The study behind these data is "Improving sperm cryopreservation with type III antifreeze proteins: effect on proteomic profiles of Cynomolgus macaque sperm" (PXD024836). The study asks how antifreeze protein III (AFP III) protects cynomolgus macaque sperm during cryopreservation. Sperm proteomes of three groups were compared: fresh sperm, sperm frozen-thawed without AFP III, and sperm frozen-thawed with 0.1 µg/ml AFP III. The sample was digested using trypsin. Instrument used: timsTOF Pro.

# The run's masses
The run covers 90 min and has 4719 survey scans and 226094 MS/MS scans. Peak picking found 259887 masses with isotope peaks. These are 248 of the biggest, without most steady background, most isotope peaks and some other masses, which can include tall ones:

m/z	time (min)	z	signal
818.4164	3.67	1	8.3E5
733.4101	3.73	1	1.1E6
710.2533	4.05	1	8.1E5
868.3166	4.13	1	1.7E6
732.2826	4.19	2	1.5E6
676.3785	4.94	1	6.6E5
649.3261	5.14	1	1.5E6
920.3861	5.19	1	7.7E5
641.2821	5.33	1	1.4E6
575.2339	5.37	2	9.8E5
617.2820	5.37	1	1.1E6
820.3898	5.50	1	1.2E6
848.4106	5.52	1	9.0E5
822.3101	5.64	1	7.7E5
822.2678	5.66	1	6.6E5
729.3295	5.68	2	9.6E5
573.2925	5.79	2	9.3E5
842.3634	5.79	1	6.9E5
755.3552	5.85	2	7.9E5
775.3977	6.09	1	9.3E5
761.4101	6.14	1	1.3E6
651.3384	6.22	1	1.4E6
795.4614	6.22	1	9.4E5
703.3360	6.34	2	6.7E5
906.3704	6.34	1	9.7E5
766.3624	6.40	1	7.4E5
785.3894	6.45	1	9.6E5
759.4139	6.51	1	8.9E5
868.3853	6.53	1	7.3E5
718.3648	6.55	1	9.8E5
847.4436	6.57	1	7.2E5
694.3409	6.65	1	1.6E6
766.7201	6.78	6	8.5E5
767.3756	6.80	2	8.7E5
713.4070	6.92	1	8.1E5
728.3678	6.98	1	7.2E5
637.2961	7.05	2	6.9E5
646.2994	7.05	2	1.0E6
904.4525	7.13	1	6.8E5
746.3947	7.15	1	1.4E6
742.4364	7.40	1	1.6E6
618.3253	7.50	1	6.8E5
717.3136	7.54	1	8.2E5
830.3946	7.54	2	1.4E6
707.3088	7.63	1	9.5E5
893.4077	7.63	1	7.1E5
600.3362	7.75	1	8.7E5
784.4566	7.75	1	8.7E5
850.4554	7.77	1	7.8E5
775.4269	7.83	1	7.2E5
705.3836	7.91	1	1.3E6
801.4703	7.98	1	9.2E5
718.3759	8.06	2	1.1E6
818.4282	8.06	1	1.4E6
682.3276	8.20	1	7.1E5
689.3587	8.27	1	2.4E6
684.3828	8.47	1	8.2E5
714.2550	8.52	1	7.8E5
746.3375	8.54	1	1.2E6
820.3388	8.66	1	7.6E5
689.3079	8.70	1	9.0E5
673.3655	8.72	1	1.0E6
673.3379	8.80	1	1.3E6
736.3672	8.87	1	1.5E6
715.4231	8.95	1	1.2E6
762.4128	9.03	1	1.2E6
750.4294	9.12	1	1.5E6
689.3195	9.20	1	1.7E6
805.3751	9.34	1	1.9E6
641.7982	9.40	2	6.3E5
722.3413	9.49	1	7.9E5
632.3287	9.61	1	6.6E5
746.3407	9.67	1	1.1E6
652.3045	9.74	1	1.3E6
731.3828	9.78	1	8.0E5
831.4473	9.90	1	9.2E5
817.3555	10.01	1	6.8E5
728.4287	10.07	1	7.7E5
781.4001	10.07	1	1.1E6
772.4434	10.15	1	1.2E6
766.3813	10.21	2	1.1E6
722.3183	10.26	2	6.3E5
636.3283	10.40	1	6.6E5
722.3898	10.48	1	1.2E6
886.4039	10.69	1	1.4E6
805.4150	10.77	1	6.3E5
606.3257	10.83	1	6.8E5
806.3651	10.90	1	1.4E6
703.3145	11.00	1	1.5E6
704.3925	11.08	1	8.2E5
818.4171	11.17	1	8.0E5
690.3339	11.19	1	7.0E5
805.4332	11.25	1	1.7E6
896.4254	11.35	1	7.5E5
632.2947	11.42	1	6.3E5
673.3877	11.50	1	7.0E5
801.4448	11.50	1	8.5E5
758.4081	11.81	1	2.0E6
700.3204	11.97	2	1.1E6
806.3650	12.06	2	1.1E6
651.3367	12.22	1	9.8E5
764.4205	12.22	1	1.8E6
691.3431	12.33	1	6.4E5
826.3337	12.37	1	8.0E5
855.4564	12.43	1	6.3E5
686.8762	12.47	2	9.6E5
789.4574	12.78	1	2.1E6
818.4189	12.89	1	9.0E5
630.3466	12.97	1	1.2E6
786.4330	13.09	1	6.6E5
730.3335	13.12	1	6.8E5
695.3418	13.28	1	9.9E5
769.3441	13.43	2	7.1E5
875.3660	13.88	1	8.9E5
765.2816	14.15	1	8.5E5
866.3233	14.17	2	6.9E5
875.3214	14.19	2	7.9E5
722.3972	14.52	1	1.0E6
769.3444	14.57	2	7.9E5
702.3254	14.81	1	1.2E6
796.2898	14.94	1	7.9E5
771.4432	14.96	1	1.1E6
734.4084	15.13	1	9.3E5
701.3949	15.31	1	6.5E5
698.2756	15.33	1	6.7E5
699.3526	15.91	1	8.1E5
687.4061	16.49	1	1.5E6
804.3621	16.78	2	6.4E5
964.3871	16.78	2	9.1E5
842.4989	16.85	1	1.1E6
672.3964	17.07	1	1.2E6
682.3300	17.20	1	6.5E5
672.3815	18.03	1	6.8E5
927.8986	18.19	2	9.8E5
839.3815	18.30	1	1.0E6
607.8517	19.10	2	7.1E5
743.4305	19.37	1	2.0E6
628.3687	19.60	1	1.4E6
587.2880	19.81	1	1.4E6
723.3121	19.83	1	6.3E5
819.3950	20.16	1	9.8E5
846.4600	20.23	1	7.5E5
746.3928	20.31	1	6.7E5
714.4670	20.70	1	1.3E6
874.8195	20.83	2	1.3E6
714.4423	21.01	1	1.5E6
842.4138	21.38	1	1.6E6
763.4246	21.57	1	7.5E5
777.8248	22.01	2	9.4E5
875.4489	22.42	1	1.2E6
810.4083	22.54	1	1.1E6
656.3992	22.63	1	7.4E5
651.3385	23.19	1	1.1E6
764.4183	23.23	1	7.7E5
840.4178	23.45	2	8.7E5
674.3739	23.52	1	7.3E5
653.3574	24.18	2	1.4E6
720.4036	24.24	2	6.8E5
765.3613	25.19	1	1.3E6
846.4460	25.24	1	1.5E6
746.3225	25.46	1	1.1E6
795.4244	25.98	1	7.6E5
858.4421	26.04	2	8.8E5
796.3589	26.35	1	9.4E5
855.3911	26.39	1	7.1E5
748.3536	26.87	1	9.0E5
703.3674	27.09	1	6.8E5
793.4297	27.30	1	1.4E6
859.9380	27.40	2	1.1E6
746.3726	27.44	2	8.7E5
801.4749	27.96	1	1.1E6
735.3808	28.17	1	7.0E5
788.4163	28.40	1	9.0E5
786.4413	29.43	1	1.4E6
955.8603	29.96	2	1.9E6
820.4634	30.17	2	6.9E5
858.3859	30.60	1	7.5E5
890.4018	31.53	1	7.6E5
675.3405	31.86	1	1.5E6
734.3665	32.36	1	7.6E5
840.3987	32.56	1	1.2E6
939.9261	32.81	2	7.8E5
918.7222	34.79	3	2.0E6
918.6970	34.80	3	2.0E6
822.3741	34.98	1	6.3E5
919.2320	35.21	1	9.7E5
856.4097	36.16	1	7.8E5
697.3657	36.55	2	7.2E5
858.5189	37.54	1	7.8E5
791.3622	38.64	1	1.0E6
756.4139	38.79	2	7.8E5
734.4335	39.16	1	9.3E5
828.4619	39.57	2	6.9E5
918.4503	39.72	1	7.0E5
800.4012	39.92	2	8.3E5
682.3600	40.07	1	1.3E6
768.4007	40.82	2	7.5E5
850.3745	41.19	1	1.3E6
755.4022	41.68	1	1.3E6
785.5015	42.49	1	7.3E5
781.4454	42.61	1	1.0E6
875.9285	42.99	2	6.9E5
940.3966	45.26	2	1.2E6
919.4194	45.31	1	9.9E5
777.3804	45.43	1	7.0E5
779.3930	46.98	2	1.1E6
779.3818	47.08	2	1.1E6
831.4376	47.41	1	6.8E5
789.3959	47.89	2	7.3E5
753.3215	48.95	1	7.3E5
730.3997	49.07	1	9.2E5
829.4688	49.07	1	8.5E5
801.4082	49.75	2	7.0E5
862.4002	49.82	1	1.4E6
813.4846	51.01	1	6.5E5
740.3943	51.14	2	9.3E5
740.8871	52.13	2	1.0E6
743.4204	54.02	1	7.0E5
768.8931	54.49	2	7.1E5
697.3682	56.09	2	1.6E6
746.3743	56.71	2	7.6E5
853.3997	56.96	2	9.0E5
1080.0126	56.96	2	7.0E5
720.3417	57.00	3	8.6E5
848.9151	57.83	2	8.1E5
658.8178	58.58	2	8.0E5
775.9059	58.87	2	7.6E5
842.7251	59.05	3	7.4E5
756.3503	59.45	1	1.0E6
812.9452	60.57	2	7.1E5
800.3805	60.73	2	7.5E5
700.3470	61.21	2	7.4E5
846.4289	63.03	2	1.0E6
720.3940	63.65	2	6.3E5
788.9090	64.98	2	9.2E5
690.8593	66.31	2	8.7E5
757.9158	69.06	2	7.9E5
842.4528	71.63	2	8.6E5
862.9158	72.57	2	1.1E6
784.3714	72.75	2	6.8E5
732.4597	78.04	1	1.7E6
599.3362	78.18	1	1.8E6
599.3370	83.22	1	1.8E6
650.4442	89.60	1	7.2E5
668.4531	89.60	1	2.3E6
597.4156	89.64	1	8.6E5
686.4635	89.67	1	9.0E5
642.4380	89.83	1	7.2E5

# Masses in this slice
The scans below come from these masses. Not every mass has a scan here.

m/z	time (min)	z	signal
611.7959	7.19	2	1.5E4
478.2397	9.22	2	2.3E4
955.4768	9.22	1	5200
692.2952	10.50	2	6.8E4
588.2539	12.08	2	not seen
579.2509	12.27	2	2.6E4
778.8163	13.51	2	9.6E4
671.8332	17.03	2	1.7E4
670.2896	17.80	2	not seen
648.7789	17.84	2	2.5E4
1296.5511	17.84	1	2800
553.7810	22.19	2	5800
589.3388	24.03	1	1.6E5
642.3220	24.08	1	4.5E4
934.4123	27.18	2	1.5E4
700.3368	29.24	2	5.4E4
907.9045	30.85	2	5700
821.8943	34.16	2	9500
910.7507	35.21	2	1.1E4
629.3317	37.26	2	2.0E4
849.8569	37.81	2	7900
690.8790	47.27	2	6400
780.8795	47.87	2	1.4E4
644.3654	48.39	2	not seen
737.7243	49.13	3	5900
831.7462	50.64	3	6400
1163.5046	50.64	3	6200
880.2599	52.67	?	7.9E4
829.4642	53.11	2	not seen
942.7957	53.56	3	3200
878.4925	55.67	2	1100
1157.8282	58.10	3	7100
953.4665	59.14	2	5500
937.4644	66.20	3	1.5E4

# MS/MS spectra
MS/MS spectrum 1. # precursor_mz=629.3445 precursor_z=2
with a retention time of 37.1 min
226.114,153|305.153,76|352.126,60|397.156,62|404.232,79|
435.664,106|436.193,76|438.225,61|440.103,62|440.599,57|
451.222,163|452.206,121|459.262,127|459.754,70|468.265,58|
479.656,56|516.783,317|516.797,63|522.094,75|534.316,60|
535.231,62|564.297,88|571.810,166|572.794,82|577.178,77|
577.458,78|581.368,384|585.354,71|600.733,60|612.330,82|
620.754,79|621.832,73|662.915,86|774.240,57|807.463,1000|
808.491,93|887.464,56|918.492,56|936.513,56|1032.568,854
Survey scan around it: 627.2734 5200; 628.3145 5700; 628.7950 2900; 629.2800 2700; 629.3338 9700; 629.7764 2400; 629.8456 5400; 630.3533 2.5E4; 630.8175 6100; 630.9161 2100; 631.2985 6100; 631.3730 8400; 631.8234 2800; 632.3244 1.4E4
Call: PQPQPEPIPVR - secure
Peak annotations:
- y5, 581.368
- y7, 807.463
- y7 2+, 404.232
- y8 2+, 468.265
- y9, 1032.568
- y9 2+, 516.797
- b2, 226.114
- b4, 451.222
- b8, 887.464
- y8-NH3, 918.492
- y8-H2O 2+, 459.262
- y8-NH3 2+, 459.754
- y10-H2O 2+, 571.810
- b3-H2O, 305.153
- PQPE internal, 452.206

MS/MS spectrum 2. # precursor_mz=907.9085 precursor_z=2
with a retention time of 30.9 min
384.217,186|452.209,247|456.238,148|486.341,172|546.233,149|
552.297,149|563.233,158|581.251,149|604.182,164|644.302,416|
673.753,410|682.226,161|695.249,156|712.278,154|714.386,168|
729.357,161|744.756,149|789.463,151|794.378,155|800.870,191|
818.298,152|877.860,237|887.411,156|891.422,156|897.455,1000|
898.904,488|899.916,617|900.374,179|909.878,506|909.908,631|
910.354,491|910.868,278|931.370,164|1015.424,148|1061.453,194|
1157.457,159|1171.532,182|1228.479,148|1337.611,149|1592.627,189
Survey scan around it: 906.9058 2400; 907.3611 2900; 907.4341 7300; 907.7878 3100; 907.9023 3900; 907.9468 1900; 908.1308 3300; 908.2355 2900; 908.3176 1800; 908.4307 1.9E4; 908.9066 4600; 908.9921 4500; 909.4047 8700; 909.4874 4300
Call: QSTYTSSYPRPPSC[+57.0215]AL - uncertain
Peak annotations:
- y6, 644.302
- y8, 897.455
- b5, 581.251
- b9, 1015.424
- b10, 1171.532
- b8-H2O, 900.374
- p-H2O 2+, 898.904

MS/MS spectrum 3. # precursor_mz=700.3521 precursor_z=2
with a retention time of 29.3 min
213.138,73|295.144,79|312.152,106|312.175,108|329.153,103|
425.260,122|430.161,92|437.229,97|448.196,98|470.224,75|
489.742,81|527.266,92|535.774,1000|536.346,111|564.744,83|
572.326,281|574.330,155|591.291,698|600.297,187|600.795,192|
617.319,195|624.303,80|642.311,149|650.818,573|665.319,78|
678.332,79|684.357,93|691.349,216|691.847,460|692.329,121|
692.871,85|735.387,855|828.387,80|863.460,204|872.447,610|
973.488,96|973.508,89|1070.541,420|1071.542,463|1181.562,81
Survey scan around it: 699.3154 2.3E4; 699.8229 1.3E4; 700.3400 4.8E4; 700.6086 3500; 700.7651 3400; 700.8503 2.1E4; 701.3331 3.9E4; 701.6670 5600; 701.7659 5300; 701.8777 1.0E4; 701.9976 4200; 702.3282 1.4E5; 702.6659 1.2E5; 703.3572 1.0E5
Call: VTEPTHYFIHR - secure
Peak annotations:
- y2, 312.175
- y3, 425.260
- y4, 572.326
- y5, 735.387
- y6, 872.447
- y7, 973.508
- y8, 1070.541
- y8 2+, 535.774
- y9 2+, 600.297
- y10 2+, 650.818
- b6, 665.319
- b7, 828.387
- y2-NH3, 295.144
- y8-NH3 2+, 527.266
- y9-H2O, 1181.562
- y9-H2O 2+, 591.291
- y10-NH3 2+, 642.311
- b3-H2O, 312.152
- p-H2O 2+, 691.349
- p-NH3 2+, 691.847
- HYF internal, 448.196
- y9 2+ isotope, 600.795
- y8 isotope, 1071.542

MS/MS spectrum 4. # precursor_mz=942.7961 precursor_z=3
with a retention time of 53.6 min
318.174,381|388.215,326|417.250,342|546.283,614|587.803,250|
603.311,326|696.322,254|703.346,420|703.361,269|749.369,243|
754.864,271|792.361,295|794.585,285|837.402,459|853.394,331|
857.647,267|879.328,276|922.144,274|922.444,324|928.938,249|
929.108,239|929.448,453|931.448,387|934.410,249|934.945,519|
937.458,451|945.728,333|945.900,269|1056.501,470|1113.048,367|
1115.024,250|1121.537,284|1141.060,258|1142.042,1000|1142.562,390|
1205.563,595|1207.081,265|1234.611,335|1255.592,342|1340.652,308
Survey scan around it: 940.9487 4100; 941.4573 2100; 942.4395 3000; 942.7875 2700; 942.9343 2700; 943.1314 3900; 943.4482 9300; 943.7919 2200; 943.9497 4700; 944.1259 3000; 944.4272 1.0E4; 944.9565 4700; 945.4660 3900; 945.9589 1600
Call: none found

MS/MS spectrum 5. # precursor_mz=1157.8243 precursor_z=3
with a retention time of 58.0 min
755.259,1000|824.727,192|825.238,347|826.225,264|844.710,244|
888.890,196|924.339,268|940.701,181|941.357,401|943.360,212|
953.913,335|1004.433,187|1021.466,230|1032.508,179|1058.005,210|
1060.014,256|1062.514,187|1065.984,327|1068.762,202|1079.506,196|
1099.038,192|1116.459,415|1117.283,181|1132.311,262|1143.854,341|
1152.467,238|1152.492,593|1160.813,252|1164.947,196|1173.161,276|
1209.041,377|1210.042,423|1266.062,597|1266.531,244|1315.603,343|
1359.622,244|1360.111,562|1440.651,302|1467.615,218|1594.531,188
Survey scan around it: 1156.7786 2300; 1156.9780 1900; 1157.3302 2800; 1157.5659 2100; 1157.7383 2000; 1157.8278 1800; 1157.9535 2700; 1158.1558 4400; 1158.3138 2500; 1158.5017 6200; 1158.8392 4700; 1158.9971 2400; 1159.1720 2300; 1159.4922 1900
Call: SC[+57.0215]ESQYSVNPELATMSYFHPSEGVSDTSFSK - uncertain
Peak annotations:
- y22 2+, 1209.041
- y23 2+, 1266.062
- y24 2+, 1315.603
- y26 2+, 1440.651
- b6, 755.259
- b8, 941.357
- b10, 1152.467
- b19 2+, 1116.459
- y13-H2O, 1359.622
- b8-NH3, 924.339

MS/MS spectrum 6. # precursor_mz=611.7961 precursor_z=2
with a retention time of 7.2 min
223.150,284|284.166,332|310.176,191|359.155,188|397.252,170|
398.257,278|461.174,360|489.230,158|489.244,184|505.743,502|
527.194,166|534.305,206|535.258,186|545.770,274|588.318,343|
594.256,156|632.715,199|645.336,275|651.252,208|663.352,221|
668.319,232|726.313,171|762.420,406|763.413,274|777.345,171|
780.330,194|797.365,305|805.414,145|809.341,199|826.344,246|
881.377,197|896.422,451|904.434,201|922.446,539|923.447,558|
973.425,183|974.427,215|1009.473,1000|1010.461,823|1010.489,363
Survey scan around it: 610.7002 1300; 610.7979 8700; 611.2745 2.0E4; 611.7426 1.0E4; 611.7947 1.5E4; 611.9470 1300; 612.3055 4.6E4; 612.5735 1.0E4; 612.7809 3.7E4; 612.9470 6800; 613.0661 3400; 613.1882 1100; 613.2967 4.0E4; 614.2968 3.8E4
Call: GGVSC[+57.0215]VEHLHK - secure
Peak annotations:
- y2, 284.166
- y3, 397.252
- y4, 534.305
- y5, 663.352
- y6, 762.420
- y7, 922.446
- y8, 1009.473
- b5, 461.174
- b8, 826.344
- y5-H2O, 645.336
- y7-H2O, 904.434
- y9-H2O 2+, 545.770
- y7 isotope, 923.447

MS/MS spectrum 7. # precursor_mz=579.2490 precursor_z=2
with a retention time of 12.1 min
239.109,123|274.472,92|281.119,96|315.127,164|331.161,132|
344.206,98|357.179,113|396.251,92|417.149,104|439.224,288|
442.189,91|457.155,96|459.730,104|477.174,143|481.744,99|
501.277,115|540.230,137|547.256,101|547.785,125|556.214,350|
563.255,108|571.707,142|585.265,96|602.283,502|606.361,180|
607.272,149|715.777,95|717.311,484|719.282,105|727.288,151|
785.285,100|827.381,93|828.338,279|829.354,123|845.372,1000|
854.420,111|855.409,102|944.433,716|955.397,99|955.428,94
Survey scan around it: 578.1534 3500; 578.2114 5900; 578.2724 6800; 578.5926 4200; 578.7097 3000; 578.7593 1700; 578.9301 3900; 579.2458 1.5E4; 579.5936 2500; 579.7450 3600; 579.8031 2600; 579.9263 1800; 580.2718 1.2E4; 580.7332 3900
Call: no reliable match

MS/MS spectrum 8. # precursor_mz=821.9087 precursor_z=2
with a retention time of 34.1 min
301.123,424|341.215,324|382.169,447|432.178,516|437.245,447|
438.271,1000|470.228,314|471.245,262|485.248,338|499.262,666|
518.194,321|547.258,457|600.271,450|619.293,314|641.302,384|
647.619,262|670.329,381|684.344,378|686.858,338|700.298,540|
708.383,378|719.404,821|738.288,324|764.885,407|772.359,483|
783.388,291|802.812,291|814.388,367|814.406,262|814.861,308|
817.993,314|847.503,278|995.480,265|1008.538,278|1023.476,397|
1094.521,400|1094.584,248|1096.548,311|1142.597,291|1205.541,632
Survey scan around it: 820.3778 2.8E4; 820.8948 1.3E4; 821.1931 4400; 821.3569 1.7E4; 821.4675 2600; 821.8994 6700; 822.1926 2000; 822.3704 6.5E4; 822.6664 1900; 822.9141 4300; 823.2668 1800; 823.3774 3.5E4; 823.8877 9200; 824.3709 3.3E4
Call: NFTSVSC[+57.0215]KPPSPPPK - favoured
Peak annotations:
- y3, 341.215
- y4, 438.271
- y7, 719.404
- y8, 847.503
- y10, 1094.584
- y14 2+, 764.885
- b11, 1205.541
- b4-H2O, 432.178

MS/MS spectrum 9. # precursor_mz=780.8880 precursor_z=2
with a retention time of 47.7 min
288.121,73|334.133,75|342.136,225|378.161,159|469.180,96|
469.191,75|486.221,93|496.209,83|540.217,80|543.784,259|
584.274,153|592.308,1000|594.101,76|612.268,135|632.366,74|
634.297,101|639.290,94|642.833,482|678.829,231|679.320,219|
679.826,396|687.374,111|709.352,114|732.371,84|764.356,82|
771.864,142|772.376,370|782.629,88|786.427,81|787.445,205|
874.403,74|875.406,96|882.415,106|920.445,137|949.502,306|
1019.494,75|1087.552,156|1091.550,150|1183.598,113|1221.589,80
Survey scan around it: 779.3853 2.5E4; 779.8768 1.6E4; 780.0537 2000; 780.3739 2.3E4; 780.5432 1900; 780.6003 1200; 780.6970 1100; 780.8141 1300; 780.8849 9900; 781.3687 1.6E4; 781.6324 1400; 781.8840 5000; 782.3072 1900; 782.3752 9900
Call: FETPHYVVNVAER - probable
Peak annotations:
- y6, 687.374
- y8, 949.502
- y9 2+, 543.784
- y10, 1183.598
- y10 2+, 592.308
- y11 2+, 642.833
- b3, 378.161
- b5, 612.268
- b7, 874.403
- a5, 584.274
- p-NH3 2+, 772.376

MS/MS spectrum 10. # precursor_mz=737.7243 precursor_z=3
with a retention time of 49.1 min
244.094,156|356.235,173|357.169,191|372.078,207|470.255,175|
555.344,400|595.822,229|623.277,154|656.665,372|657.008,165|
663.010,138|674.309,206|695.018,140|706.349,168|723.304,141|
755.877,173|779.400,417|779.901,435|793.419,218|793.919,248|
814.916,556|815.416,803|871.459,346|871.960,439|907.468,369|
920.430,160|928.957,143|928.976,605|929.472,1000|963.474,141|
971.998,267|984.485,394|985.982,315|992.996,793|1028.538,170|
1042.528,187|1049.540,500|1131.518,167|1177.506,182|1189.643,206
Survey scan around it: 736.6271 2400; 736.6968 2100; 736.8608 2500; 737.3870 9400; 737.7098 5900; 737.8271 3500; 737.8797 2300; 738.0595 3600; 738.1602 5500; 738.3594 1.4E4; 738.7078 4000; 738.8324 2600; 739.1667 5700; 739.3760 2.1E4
Call: no confident match

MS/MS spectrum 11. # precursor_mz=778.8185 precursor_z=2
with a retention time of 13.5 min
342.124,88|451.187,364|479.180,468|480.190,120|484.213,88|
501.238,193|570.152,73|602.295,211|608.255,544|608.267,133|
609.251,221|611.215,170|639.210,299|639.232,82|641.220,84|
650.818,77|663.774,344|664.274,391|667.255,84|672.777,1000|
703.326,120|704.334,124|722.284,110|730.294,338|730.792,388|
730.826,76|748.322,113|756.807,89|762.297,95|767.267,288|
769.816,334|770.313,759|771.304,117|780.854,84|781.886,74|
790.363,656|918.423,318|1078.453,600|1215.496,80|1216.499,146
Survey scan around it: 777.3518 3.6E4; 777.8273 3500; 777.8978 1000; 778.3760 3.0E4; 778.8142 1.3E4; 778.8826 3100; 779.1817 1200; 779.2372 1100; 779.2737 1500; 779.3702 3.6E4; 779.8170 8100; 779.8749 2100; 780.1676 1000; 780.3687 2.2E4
Call: PDEHC[+57.0215]QSTTYYR - secure
Peak annotations:
- y3, 501.238
- y4, 602.295
- y5, 703.326
- y6, 790.363
- y7, 918.423
- y8, 1078.453
- y9, 1215.496
- y9 2+, 608.267
- y10 2+, 672.777
- y11 2+, 730.294
- b3, 342.124
- b4, 479.180
- b5, 639.210
- b6, 767.267
- y3-NH3, 484.213
- y10-H2O 2+, 663.774
- y10-NH3 2+, 664.274
- a4, 451.187
- a5, 611.215
- p-H2O 2+, 769.816
- p-NH3 2+, 770.313
- y11 2+ isotope, 730.792

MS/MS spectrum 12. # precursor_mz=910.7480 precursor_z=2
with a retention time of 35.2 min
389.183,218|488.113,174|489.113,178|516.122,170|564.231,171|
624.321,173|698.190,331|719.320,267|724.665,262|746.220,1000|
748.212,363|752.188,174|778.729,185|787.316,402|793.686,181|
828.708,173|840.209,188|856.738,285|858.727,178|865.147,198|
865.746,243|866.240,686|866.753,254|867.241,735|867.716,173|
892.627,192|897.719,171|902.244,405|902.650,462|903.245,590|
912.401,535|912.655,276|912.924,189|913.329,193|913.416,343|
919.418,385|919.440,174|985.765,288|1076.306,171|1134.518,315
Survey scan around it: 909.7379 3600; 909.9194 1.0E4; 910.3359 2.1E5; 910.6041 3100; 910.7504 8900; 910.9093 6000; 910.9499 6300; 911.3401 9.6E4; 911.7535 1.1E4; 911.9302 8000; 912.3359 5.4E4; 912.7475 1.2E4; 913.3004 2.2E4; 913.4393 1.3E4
Call: unidentified

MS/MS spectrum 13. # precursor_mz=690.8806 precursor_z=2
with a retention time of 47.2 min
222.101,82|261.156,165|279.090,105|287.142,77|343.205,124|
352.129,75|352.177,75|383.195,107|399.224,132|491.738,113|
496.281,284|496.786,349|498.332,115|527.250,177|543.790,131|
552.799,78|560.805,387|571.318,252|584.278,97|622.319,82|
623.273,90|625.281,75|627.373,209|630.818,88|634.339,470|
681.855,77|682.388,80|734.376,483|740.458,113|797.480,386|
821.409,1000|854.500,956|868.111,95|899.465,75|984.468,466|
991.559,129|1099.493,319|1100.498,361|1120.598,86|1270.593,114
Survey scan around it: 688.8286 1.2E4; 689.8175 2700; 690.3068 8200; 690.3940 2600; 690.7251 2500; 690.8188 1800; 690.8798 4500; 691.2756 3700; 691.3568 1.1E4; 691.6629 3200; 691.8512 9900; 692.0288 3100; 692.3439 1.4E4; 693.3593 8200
Call: IFEHGGLEPLIR - secure
Peak annotations:
- y4, 498.332
- y5, 627.373
- y6, 740.458
- y7, 797.480
- y8, 854.500
- y9, 991.559
- y9 2+, 496.281
- y10, 1120.598
- y10 2+, 560.805
- y11 2+, 634.339
- b2, 261.156
- b4, 527.250
- b5, 584.278
- y9 2+ isotope, 496.786

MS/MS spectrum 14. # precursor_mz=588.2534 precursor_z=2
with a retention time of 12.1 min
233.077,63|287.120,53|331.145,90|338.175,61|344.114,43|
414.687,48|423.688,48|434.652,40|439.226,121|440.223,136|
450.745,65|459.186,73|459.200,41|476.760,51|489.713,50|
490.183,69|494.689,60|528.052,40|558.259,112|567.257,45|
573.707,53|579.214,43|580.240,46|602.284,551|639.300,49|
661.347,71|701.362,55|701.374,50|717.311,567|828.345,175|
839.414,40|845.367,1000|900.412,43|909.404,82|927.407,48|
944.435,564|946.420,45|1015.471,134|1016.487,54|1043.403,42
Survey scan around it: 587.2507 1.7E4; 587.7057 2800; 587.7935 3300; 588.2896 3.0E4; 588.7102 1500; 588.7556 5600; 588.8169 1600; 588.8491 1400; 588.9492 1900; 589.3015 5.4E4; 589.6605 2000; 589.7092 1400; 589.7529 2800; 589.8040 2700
Call: C[+57.0215]AVQDYTYR - secure
Peak annotations:
- y2, 338.175
- y3, 439.226
- y4, 602.284
- y5, 717.311
- y6, 845.367
- y7, 944.435
- y8, 1015.471
- b4, 459.200
- y6-NH3, 828.345
- y7-NH3, 927.407

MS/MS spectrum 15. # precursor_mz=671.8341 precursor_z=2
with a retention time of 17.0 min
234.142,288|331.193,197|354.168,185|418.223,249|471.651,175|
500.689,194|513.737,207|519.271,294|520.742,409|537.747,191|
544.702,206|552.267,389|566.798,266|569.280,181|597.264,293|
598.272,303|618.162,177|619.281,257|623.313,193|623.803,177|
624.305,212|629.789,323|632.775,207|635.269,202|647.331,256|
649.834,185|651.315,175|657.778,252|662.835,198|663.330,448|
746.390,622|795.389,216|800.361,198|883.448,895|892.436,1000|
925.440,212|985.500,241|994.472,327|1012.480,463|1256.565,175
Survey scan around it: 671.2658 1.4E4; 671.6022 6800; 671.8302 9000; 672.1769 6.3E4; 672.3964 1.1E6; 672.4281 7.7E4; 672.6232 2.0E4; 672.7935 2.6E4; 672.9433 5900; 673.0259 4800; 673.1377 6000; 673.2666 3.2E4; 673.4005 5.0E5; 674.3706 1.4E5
Call: PNFTHVQTSPSK - secure
Peak annotations:
- y2, 234.142
- y3, 331.193
- y4, 418.223
- y5, 519.271
- y6, 647.331
- y7, 746.390
- y8, 883.448
- y11 2+, 623.313
- b5, 597.264
- b8, 925.440
- b9, 1012.480
- b9-H2O, 994.472
- a5, 569.280
- p-H2O 2+, 662.835
- p-NH3 2+, 663.330

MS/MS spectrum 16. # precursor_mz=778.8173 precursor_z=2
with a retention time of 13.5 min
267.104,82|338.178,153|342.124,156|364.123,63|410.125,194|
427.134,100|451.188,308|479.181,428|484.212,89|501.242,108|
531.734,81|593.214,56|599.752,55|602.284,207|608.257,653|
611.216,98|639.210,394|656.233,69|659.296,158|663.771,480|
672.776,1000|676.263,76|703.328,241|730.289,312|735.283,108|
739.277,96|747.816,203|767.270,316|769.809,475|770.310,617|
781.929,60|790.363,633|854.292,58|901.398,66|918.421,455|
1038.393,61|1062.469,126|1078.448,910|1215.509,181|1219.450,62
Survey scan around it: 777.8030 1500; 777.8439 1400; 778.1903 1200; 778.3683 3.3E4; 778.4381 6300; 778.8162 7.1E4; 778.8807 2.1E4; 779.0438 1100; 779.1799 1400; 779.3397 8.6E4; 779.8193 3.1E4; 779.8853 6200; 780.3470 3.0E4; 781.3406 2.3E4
The same precursor as scan 11 and at about the same time. The peaks in common include scan 11's y5, y6, y7, y8, y9, y9 2+, y10 2+ and y11 2+.
Call: PDEHC[+57.0215]QSTTYYR - secure
Peak annotations:
- y2, 338.178
- y3, 501.242
- y4, 602.284
- y5, 703.328
- y6, 790.363
- y7, 918.421
- y8, 1078.448
- y9, 1215.509
- y9 2+, 608.257
- y10 2+, 672.776
- y11 2+, 730.289
- b3, 342.124
- b4, 479.181
- b5, 639.210
- b6, 767.270
- b7, 854.292
- b10, 1219.450
- y3-NH3, 484.212
- y7-NH3, 901.398
- y10-H2O 2+, 663.771
- b9-H2O, 1038.393
- a4, 451.188
- a5, 611.216
- a6, 739.277
- p-H2O 2+, 769.809
- p-NH3 2+, 770.310
- EH internal, 267.104
- EHC[+57.0215] internal, 427.134

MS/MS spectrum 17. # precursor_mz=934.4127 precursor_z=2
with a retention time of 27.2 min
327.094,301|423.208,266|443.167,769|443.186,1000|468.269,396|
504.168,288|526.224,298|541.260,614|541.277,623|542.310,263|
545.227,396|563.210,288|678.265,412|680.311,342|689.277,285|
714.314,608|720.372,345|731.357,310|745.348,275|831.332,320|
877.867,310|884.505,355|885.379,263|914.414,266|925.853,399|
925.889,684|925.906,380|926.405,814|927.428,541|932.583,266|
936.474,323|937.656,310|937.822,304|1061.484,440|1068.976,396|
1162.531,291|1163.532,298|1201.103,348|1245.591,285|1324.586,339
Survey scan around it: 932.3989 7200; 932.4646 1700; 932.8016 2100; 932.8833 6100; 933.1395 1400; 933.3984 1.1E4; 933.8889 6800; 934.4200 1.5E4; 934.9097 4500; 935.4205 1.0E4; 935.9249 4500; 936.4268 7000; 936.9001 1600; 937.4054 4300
Call: VNNDTYTGEWFTHQR - uncertain
Peak annotations:
- y4, 541.277
- y10, 1324.586
- b4, 443.186
- y3-NH3, 423.208
- b5-H2O, 526.224
- b6-H2O, 689.277
- p-NH3 2+, 925.906
- p-NH3 2+ isotope, 926.405

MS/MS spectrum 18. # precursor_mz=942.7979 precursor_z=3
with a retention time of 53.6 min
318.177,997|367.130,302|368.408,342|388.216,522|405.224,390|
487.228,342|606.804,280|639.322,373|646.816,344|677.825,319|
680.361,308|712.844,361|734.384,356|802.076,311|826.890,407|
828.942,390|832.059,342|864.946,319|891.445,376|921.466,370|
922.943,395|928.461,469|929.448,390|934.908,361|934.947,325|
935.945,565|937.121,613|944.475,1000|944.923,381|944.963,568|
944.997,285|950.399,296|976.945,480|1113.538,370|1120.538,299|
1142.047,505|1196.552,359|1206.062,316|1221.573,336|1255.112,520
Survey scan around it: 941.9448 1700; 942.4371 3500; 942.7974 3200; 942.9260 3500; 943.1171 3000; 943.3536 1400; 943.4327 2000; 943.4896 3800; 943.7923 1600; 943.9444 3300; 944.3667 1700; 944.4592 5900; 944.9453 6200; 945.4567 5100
Call: unknown

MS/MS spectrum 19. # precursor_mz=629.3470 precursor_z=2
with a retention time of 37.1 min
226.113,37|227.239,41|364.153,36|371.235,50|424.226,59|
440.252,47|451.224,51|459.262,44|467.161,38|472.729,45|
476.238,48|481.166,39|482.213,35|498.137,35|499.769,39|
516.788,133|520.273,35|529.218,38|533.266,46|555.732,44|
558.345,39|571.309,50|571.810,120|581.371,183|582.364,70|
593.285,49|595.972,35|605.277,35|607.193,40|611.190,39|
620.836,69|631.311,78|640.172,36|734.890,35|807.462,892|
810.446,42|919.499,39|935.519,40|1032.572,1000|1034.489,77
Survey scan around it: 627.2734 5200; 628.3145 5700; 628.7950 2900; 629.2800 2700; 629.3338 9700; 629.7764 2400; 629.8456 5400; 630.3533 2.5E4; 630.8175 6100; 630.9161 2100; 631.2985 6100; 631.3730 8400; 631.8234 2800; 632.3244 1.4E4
The same precursor as scan 1 and at about the same time. Recurring here: scan 1's b2, b4, y5, y7, y9 and y9 2+.
Call: PQPQPEPIPVR - secure
Peak annotations:
- y3, 371.235
- y5, 581.371
- y7, 807.462
- y8, 935.519
- y9, 1032.572
- y9 2+, 516.788
- b2, 226.113
- b4, 451.224
- y8-H2O 2+, 459.262
- y10-H2O 2+, 571.810
- p-NH3 2+, 620.836

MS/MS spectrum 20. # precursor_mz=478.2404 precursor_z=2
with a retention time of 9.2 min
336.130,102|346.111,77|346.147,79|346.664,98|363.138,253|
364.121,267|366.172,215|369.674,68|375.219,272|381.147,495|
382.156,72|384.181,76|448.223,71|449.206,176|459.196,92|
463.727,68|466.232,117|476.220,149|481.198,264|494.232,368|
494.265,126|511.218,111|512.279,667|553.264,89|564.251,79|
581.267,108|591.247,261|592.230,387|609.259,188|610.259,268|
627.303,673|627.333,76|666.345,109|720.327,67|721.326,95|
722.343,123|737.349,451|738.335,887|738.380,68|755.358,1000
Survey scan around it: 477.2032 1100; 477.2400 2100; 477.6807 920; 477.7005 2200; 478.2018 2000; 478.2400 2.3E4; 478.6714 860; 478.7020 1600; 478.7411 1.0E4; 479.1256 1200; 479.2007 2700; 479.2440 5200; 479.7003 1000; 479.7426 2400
Call: SLQDHLDK - secure
Peak annotations:
- y3, 375.219
- y4, 512.279
- y5, 627.303
- y6, 755.358
- b5, 581.267
- y4-H2O, 494.265
- y6-H2O, 737.349
- y6-NH3, 738.335
- y6-NH3 2+, 369.674
- a5, 553.264
- DHL internal, 366.172
- QDH internal, 381.147
- DHLD internal, 481.198
- LQDH internal, 494.232

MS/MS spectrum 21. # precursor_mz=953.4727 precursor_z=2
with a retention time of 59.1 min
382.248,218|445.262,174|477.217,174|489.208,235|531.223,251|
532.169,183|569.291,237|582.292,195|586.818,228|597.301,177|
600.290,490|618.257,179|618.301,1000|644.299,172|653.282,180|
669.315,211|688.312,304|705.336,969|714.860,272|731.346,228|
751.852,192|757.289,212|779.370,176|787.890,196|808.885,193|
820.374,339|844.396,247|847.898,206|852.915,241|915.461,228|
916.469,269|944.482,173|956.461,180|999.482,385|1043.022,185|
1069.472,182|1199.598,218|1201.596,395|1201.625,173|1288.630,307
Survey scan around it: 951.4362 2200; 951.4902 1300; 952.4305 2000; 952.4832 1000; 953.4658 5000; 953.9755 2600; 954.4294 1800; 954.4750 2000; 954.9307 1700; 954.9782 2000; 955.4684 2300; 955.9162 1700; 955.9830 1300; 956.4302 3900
Call: TTNSTLSPLK[+43.0058]SC[+57.0215]QLELA - uncertain
Peak annotations:
- y4, 445.262
- y7, 820.374
- y10, 1201.625
- y11, 1288.630
- b6, 618.301
- b7, 705.336
- b9, 915.461
- b13 2+, 731.346
- b14 2+, 787.890
- b6-H2O, 600.290
- b7-NH3, 688.312
- b14-NH3 2+, 779.370
- p-H2O 2+, 944.482
- SC[+57.0215]QL internal, 489.208

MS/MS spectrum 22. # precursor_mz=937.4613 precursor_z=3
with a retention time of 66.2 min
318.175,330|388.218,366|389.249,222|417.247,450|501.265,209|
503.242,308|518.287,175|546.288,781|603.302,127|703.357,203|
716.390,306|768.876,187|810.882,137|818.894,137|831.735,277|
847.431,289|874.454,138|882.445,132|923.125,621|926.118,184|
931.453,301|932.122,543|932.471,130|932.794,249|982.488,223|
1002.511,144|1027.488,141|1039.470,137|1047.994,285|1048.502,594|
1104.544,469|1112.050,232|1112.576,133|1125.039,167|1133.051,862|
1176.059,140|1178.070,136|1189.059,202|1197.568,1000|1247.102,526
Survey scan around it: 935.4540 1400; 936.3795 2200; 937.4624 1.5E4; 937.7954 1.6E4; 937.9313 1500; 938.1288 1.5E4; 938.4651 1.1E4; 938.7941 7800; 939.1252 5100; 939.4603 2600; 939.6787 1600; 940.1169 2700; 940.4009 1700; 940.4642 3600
Call: FGIVEGLMTTVHSYTATQK[+43.0058]TVDGPSK - uncertain
Peak annotations:
- y4, 388.218
- y5, 503.242
- y7, 703.357
- y8, 874.454
- y9, 1002.511
- y18 2+, 982.488
- y19 2+, 1047.994
- y20 2+, 1104.544
- y21 2+, 1133.051
- y22 2+, 1197.568
- y23 2+, 1247.102
- y23 3+, 831.735
- b3, 318.175
- b4, 417.247
- b5, 546.288
- b6, 603.302
- b7, 716.390
- b8, 847.431
- b15 2+, 818.894
- y19-NH3 2+, 1039.470
- y22-NH3 2+, 1189.059
- a4, 389.249
- p-H2O 3+, 931.453
- y19 2+ isotope, 1048.502

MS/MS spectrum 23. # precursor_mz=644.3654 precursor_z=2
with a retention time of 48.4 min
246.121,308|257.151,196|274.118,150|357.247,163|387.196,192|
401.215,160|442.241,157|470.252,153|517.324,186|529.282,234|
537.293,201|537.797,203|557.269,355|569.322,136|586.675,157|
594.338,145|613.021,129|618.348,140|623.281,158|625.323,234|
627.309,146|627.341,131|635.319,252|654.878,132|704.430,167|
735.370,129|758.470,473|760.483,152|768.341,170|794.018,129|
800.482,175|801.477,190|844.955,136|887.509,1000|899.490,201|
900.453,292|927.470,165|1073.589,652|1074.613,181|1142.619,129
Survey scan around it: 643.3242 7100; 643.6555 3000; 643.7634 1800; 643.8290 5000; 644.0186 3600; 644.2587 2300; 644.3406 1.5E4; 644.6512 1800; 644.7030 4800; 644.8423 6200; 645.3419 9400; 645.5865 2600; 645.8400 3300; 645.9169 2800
Call: TLWEIQKELK - secure
Peak annotations:
- y4, 517.324
- y6, 758.470
- y7, 887.509
- y8, 1073.589
- y8 2+, 537.293
- b3, 401.215
- b7, 899.490
- b5-H2O, 625.323
- WEIQ internal, 557.269
- y8 2+ isotope, 537.797

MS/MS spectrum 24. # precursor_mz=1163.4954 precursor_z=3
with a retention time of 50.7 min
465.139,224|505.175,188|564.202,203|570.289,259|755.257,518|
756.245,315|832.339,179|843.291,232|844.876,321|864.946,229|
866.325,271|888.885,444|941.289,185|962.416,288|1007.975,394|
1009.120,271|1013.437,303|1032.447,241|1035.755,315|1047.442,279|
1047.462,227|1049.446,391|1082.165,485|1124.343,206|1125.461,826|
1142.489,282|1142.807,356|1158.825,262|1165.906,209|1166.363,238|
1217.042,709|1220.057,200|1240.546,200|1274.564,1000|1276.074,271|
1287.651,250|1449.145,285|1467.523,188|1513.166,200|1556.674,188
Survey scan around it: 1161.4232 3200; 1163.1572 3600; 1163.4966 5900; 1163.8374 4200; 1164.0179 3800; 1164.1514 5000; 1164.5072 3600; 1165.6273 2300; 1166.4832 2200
Call: SC[+57.0215]ESQYSVN[+0.9840]PELATM[+15.9949]SYFHPSEGVSDTSFSK - favoured
Peak annotations:
- y12, 1240.546
- y19 2+, 1047.462
- y22 2+, 1217.042
- y23 2+, 1274.564
- y26 2+, 1449.145
- y27 2+, 1513.166
- y28 2+, 1556.674
- b6, 755.257

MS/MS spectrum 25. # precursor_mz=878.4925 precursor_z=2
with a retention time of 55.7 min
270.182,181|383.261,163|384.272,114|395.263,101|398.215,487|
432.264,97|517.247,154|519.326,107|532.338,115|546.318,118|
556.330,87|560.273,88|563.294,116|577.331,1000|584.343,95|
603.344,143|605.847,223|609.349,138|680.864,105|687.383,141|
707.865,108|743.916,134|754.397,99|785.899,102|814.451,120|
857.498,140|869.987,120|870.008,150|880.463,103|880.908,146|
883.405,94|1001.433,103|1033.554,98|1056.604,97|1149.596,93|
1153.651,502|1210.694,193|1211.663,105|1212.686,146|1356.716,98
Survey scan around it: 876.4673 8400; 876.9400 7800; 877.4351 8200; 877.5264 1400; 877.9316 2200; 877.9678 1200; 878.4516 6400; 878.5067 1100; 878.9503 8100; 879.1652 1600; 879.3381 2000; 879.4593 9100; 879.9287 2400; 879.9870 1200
Call: no peptide assigned

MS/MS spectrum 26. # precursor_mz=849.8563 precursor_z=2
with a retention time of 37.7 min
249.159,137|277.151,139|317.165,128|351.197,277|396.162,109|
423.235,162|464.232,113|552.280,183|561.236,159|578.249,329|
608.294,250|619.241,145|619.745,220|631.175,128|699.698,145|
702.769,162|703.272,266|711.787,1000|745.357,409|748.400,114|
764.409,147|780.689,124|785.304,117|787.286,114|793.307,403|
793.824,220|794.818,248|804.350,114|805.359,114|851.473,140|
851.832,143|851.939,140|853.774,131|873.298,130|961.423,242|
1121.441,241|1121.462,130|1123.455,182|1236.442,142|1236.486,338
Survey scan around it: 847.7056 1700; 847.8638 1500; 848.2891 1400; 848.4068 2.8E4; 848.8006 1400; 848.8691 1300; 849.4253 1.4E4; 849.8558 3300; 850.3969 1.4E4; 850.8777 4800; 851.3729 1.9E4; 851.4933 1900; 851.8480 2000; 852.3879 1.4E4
Call: IYWDC[+57.0215]TDHGEAFGK - secure
Peak annotations:
- y3, 351.197
- y6, 608.294
- y7, 745.357
- y9, 961.423
- y10, 1121.462
- y10 2+, 561.236
- y11, 1236.486
- y12 2+, 711.787
- y13 2+, 793.307
- b2, 277.151
- b4, 578.249
- y12-H2O 2+, 702.769
- y12-NH3 2+, 703.272
- a2, 249.159

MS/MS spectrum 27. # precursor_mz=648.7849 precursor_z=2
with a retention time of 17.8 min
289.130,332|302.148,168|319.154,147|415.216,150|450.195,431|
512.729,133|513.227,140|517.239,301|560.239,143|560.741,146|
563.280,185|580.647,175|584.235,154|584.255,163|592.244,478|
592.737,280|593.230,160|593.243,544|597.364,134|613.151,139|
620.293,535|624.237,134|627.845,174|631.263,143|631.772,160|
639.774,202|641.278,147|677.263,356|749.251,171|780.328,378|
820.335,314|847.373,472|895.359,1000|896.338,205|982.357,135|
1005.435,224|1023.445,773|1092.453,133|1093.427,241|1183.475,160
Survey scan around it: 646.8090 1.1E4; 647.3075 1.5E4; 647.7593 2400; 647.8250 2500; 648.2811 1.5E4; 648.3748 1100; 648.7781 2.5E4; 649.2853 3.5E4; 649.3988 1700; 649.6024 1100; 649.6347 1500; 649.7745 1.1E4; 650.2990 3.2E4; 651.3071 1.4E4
Call: LC[+57.0215]KDC[+57.0215]GIMDGK - secure
Peak annotations:
- y3, 319.154
- y4, 450.195
- y5, 563.280
- y6, 620.293
- y7, 780.328
- y8, 895.359
- y9, 1023.445
- y10, 1183.475
- y10 2+, 592.244
- b4, 517.239
- b5, 677.263
- b7, 847.373
- b9, 1093.427
- y9-H2O, 1005.435
- p-H2O 2+, 639.774
- C[+57.0215]K internal, 289.130
- GIM internal, 302.148

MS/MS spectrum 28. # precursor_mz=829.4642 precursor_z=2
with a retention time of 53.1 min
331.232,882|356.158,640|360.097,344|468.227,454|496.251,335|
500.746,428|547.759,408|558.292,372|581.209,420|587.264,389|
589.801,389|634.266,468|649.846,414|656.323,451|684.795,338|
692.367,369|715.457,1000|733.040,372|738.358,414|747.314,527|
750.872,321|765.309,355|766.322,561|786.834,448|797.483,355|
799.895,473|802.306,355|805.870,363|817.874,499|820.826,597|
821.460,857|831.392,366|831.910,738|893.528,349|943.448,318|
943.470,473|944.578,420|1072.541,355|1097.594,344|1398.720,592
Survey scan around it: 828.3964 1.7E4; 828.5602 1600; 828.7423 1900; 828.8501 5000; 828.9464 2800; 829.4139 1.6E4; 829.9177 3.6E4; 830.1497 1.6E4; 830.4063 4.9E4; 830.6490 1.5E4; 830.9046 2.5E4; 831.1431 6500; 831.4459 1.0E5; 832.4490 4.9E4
Call: KNEITELDITGLALK - uncertain
Peak annotations:
- y3, 331.232
- y7, 715.457
- b8, 943.470
- b13, 1398.720

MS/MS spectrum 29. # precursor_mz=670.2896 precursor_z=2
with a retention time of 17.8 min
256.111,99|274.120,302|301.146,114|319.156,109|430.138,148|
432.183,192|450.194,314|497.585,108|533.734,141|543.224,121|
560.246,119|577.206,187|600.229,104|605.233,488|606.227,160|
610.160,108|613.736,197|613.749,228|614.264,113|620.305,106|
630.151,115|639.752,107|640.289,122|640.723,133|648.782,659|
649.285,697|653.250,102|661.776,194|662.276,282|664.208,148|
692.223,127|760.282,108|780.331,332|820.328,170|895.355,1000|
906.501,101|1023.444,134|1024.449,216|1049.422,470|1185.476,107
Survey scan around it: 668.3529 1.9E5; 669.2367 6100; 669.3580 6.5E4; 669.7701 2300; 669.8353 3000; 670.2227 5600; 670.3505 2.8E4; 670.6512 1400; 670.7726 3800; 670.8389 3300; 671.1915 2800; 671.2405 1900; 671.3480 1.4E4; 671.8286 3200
Call: unassigned

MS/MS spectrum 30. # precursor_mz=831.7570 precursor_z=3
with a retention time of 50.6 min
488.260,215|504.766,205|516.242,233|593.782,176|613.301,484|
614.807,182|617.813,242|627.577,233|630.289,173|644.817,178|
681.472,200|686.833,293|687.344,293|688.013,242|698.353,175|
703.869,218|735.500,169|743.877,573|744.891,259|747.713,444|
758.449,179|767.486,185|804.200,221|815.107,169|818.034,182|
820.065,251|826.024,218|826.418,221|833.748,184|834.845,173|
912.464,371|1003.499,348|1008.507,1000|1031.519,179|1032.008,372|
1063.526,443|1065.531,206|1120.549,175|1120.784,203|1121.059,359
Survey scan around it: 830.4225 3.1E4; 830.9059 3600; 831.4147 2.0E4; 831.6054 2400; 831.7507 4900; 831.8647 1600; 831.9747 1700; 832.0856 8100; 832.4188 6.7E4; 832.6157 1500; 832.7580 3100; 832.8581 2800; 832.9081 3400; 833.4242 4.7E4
Call: PGVPHPDIQFHFLPSQVIDHGR - uncertain
Peak annotations:
- y9, 1008.507
- y17 2+, 1003.499
- y19 2+, 1120.549
- b11 2+, 613.301
- b12 2+, 686.833
- y18-NH3 2+, 1063.526
- b15-H2O 2+, 826.418
- y19 2+ isotope, 1121.059

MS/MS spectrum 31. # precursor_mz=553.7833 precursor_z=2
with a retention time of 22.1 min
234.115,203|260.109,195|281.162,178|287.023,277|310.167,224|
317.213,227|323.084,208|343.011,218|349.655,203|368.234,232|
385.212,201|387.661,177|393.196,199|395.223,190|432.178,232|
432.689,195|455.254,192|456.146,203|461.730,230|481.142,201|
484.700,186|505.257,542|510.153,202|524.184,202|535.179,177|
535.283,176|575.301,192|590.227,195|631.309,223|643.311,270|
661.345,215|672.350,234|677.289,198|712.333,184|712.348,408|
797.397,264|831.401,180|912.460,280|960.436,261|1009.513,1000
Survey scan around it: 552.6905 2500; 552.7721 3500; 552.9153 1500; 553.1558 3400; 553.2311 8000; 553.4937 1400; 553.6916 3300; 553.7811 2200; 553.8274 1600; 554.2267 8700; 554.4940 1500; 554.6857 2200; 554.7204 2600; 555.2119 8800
Call: PPSIAHGHYK - favoured
Peak annotations:
- y6, 712.348
- y8, 912.460
- y9, 1009.513
- y9 2+, 505.257
- b4, 395.223
- b8, 797.397

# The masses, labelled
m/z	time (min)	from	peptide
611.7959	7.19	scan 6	GGVSC[+57.0215]VEHLHK
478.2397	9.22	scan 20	SLQDHLDK
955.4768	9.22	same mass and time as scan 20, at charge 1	SLQDHLDK
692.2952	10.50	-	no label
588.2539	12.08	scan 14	C[+57.0215]AVQDYTYR
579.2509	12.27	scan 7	no label
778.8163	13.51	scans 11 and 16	PDEHC[+57.0215]QSTTYYR
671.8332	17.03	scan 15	PNFTHVQTSPSK
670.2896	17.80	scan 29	no label
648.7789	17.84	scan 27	LC[+57.0215]KDC[+57.0215]GIMDGK
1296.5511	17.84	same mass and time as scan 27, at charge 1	LC[+57.0215]KDC[+57.0215]GIMDGK
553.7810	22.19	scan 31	PPSIAHGHYK (uncertain)
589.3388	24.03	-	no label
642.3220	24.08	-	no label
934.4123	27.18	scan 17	VNNDTYTGEWFTHQR (uncertain)
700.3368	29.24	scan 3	VTEPTHYFIHR
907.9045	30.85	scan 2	QSTYTSSYPRPPSC[+57.0215]AL (only a guess)
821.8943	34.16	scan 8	NFTSVSC[+57.0215]KPPSPPPK (uncertain)
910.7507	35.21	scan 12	no label
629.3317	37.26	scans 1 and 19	PQPQPEPIPVR
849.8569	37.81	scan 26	IYWDC[+57.0215]TDHGEAFGK
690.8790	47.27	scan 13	IFEHGGLEPLIR
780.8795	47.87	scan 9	FETPHYVVNVAER
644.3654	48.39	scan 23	TLWEIQKELK
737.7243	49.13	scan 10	no label
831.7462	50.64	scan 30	PGVPHPDIQFHFLPSQVIDHGR (uncertain)
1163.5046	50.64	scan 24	SC[+57.0215]ESQYSVN[+0.9840]PELATM[+15.9949]SYFHPSEGVSDTSFSK (uncertain)
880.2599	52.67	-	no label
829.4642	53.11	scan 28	KNEITELDITGLALK (uncertain)
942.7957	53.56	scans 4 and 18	no label
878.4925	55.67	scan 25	no label
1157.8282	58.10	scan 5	SC[+57.0215]ESQYSVNPELATMSYFHPSEGVSDTSFSK (uncertain)
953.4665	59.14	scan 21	TTNSTLSPLK[+43.0058]SC[+57.0215]QLELA (only a guess)
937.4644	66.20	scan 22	FGIVEGLMTTVHSYTATQK[+43.0058]TVDGPSK (only a guess)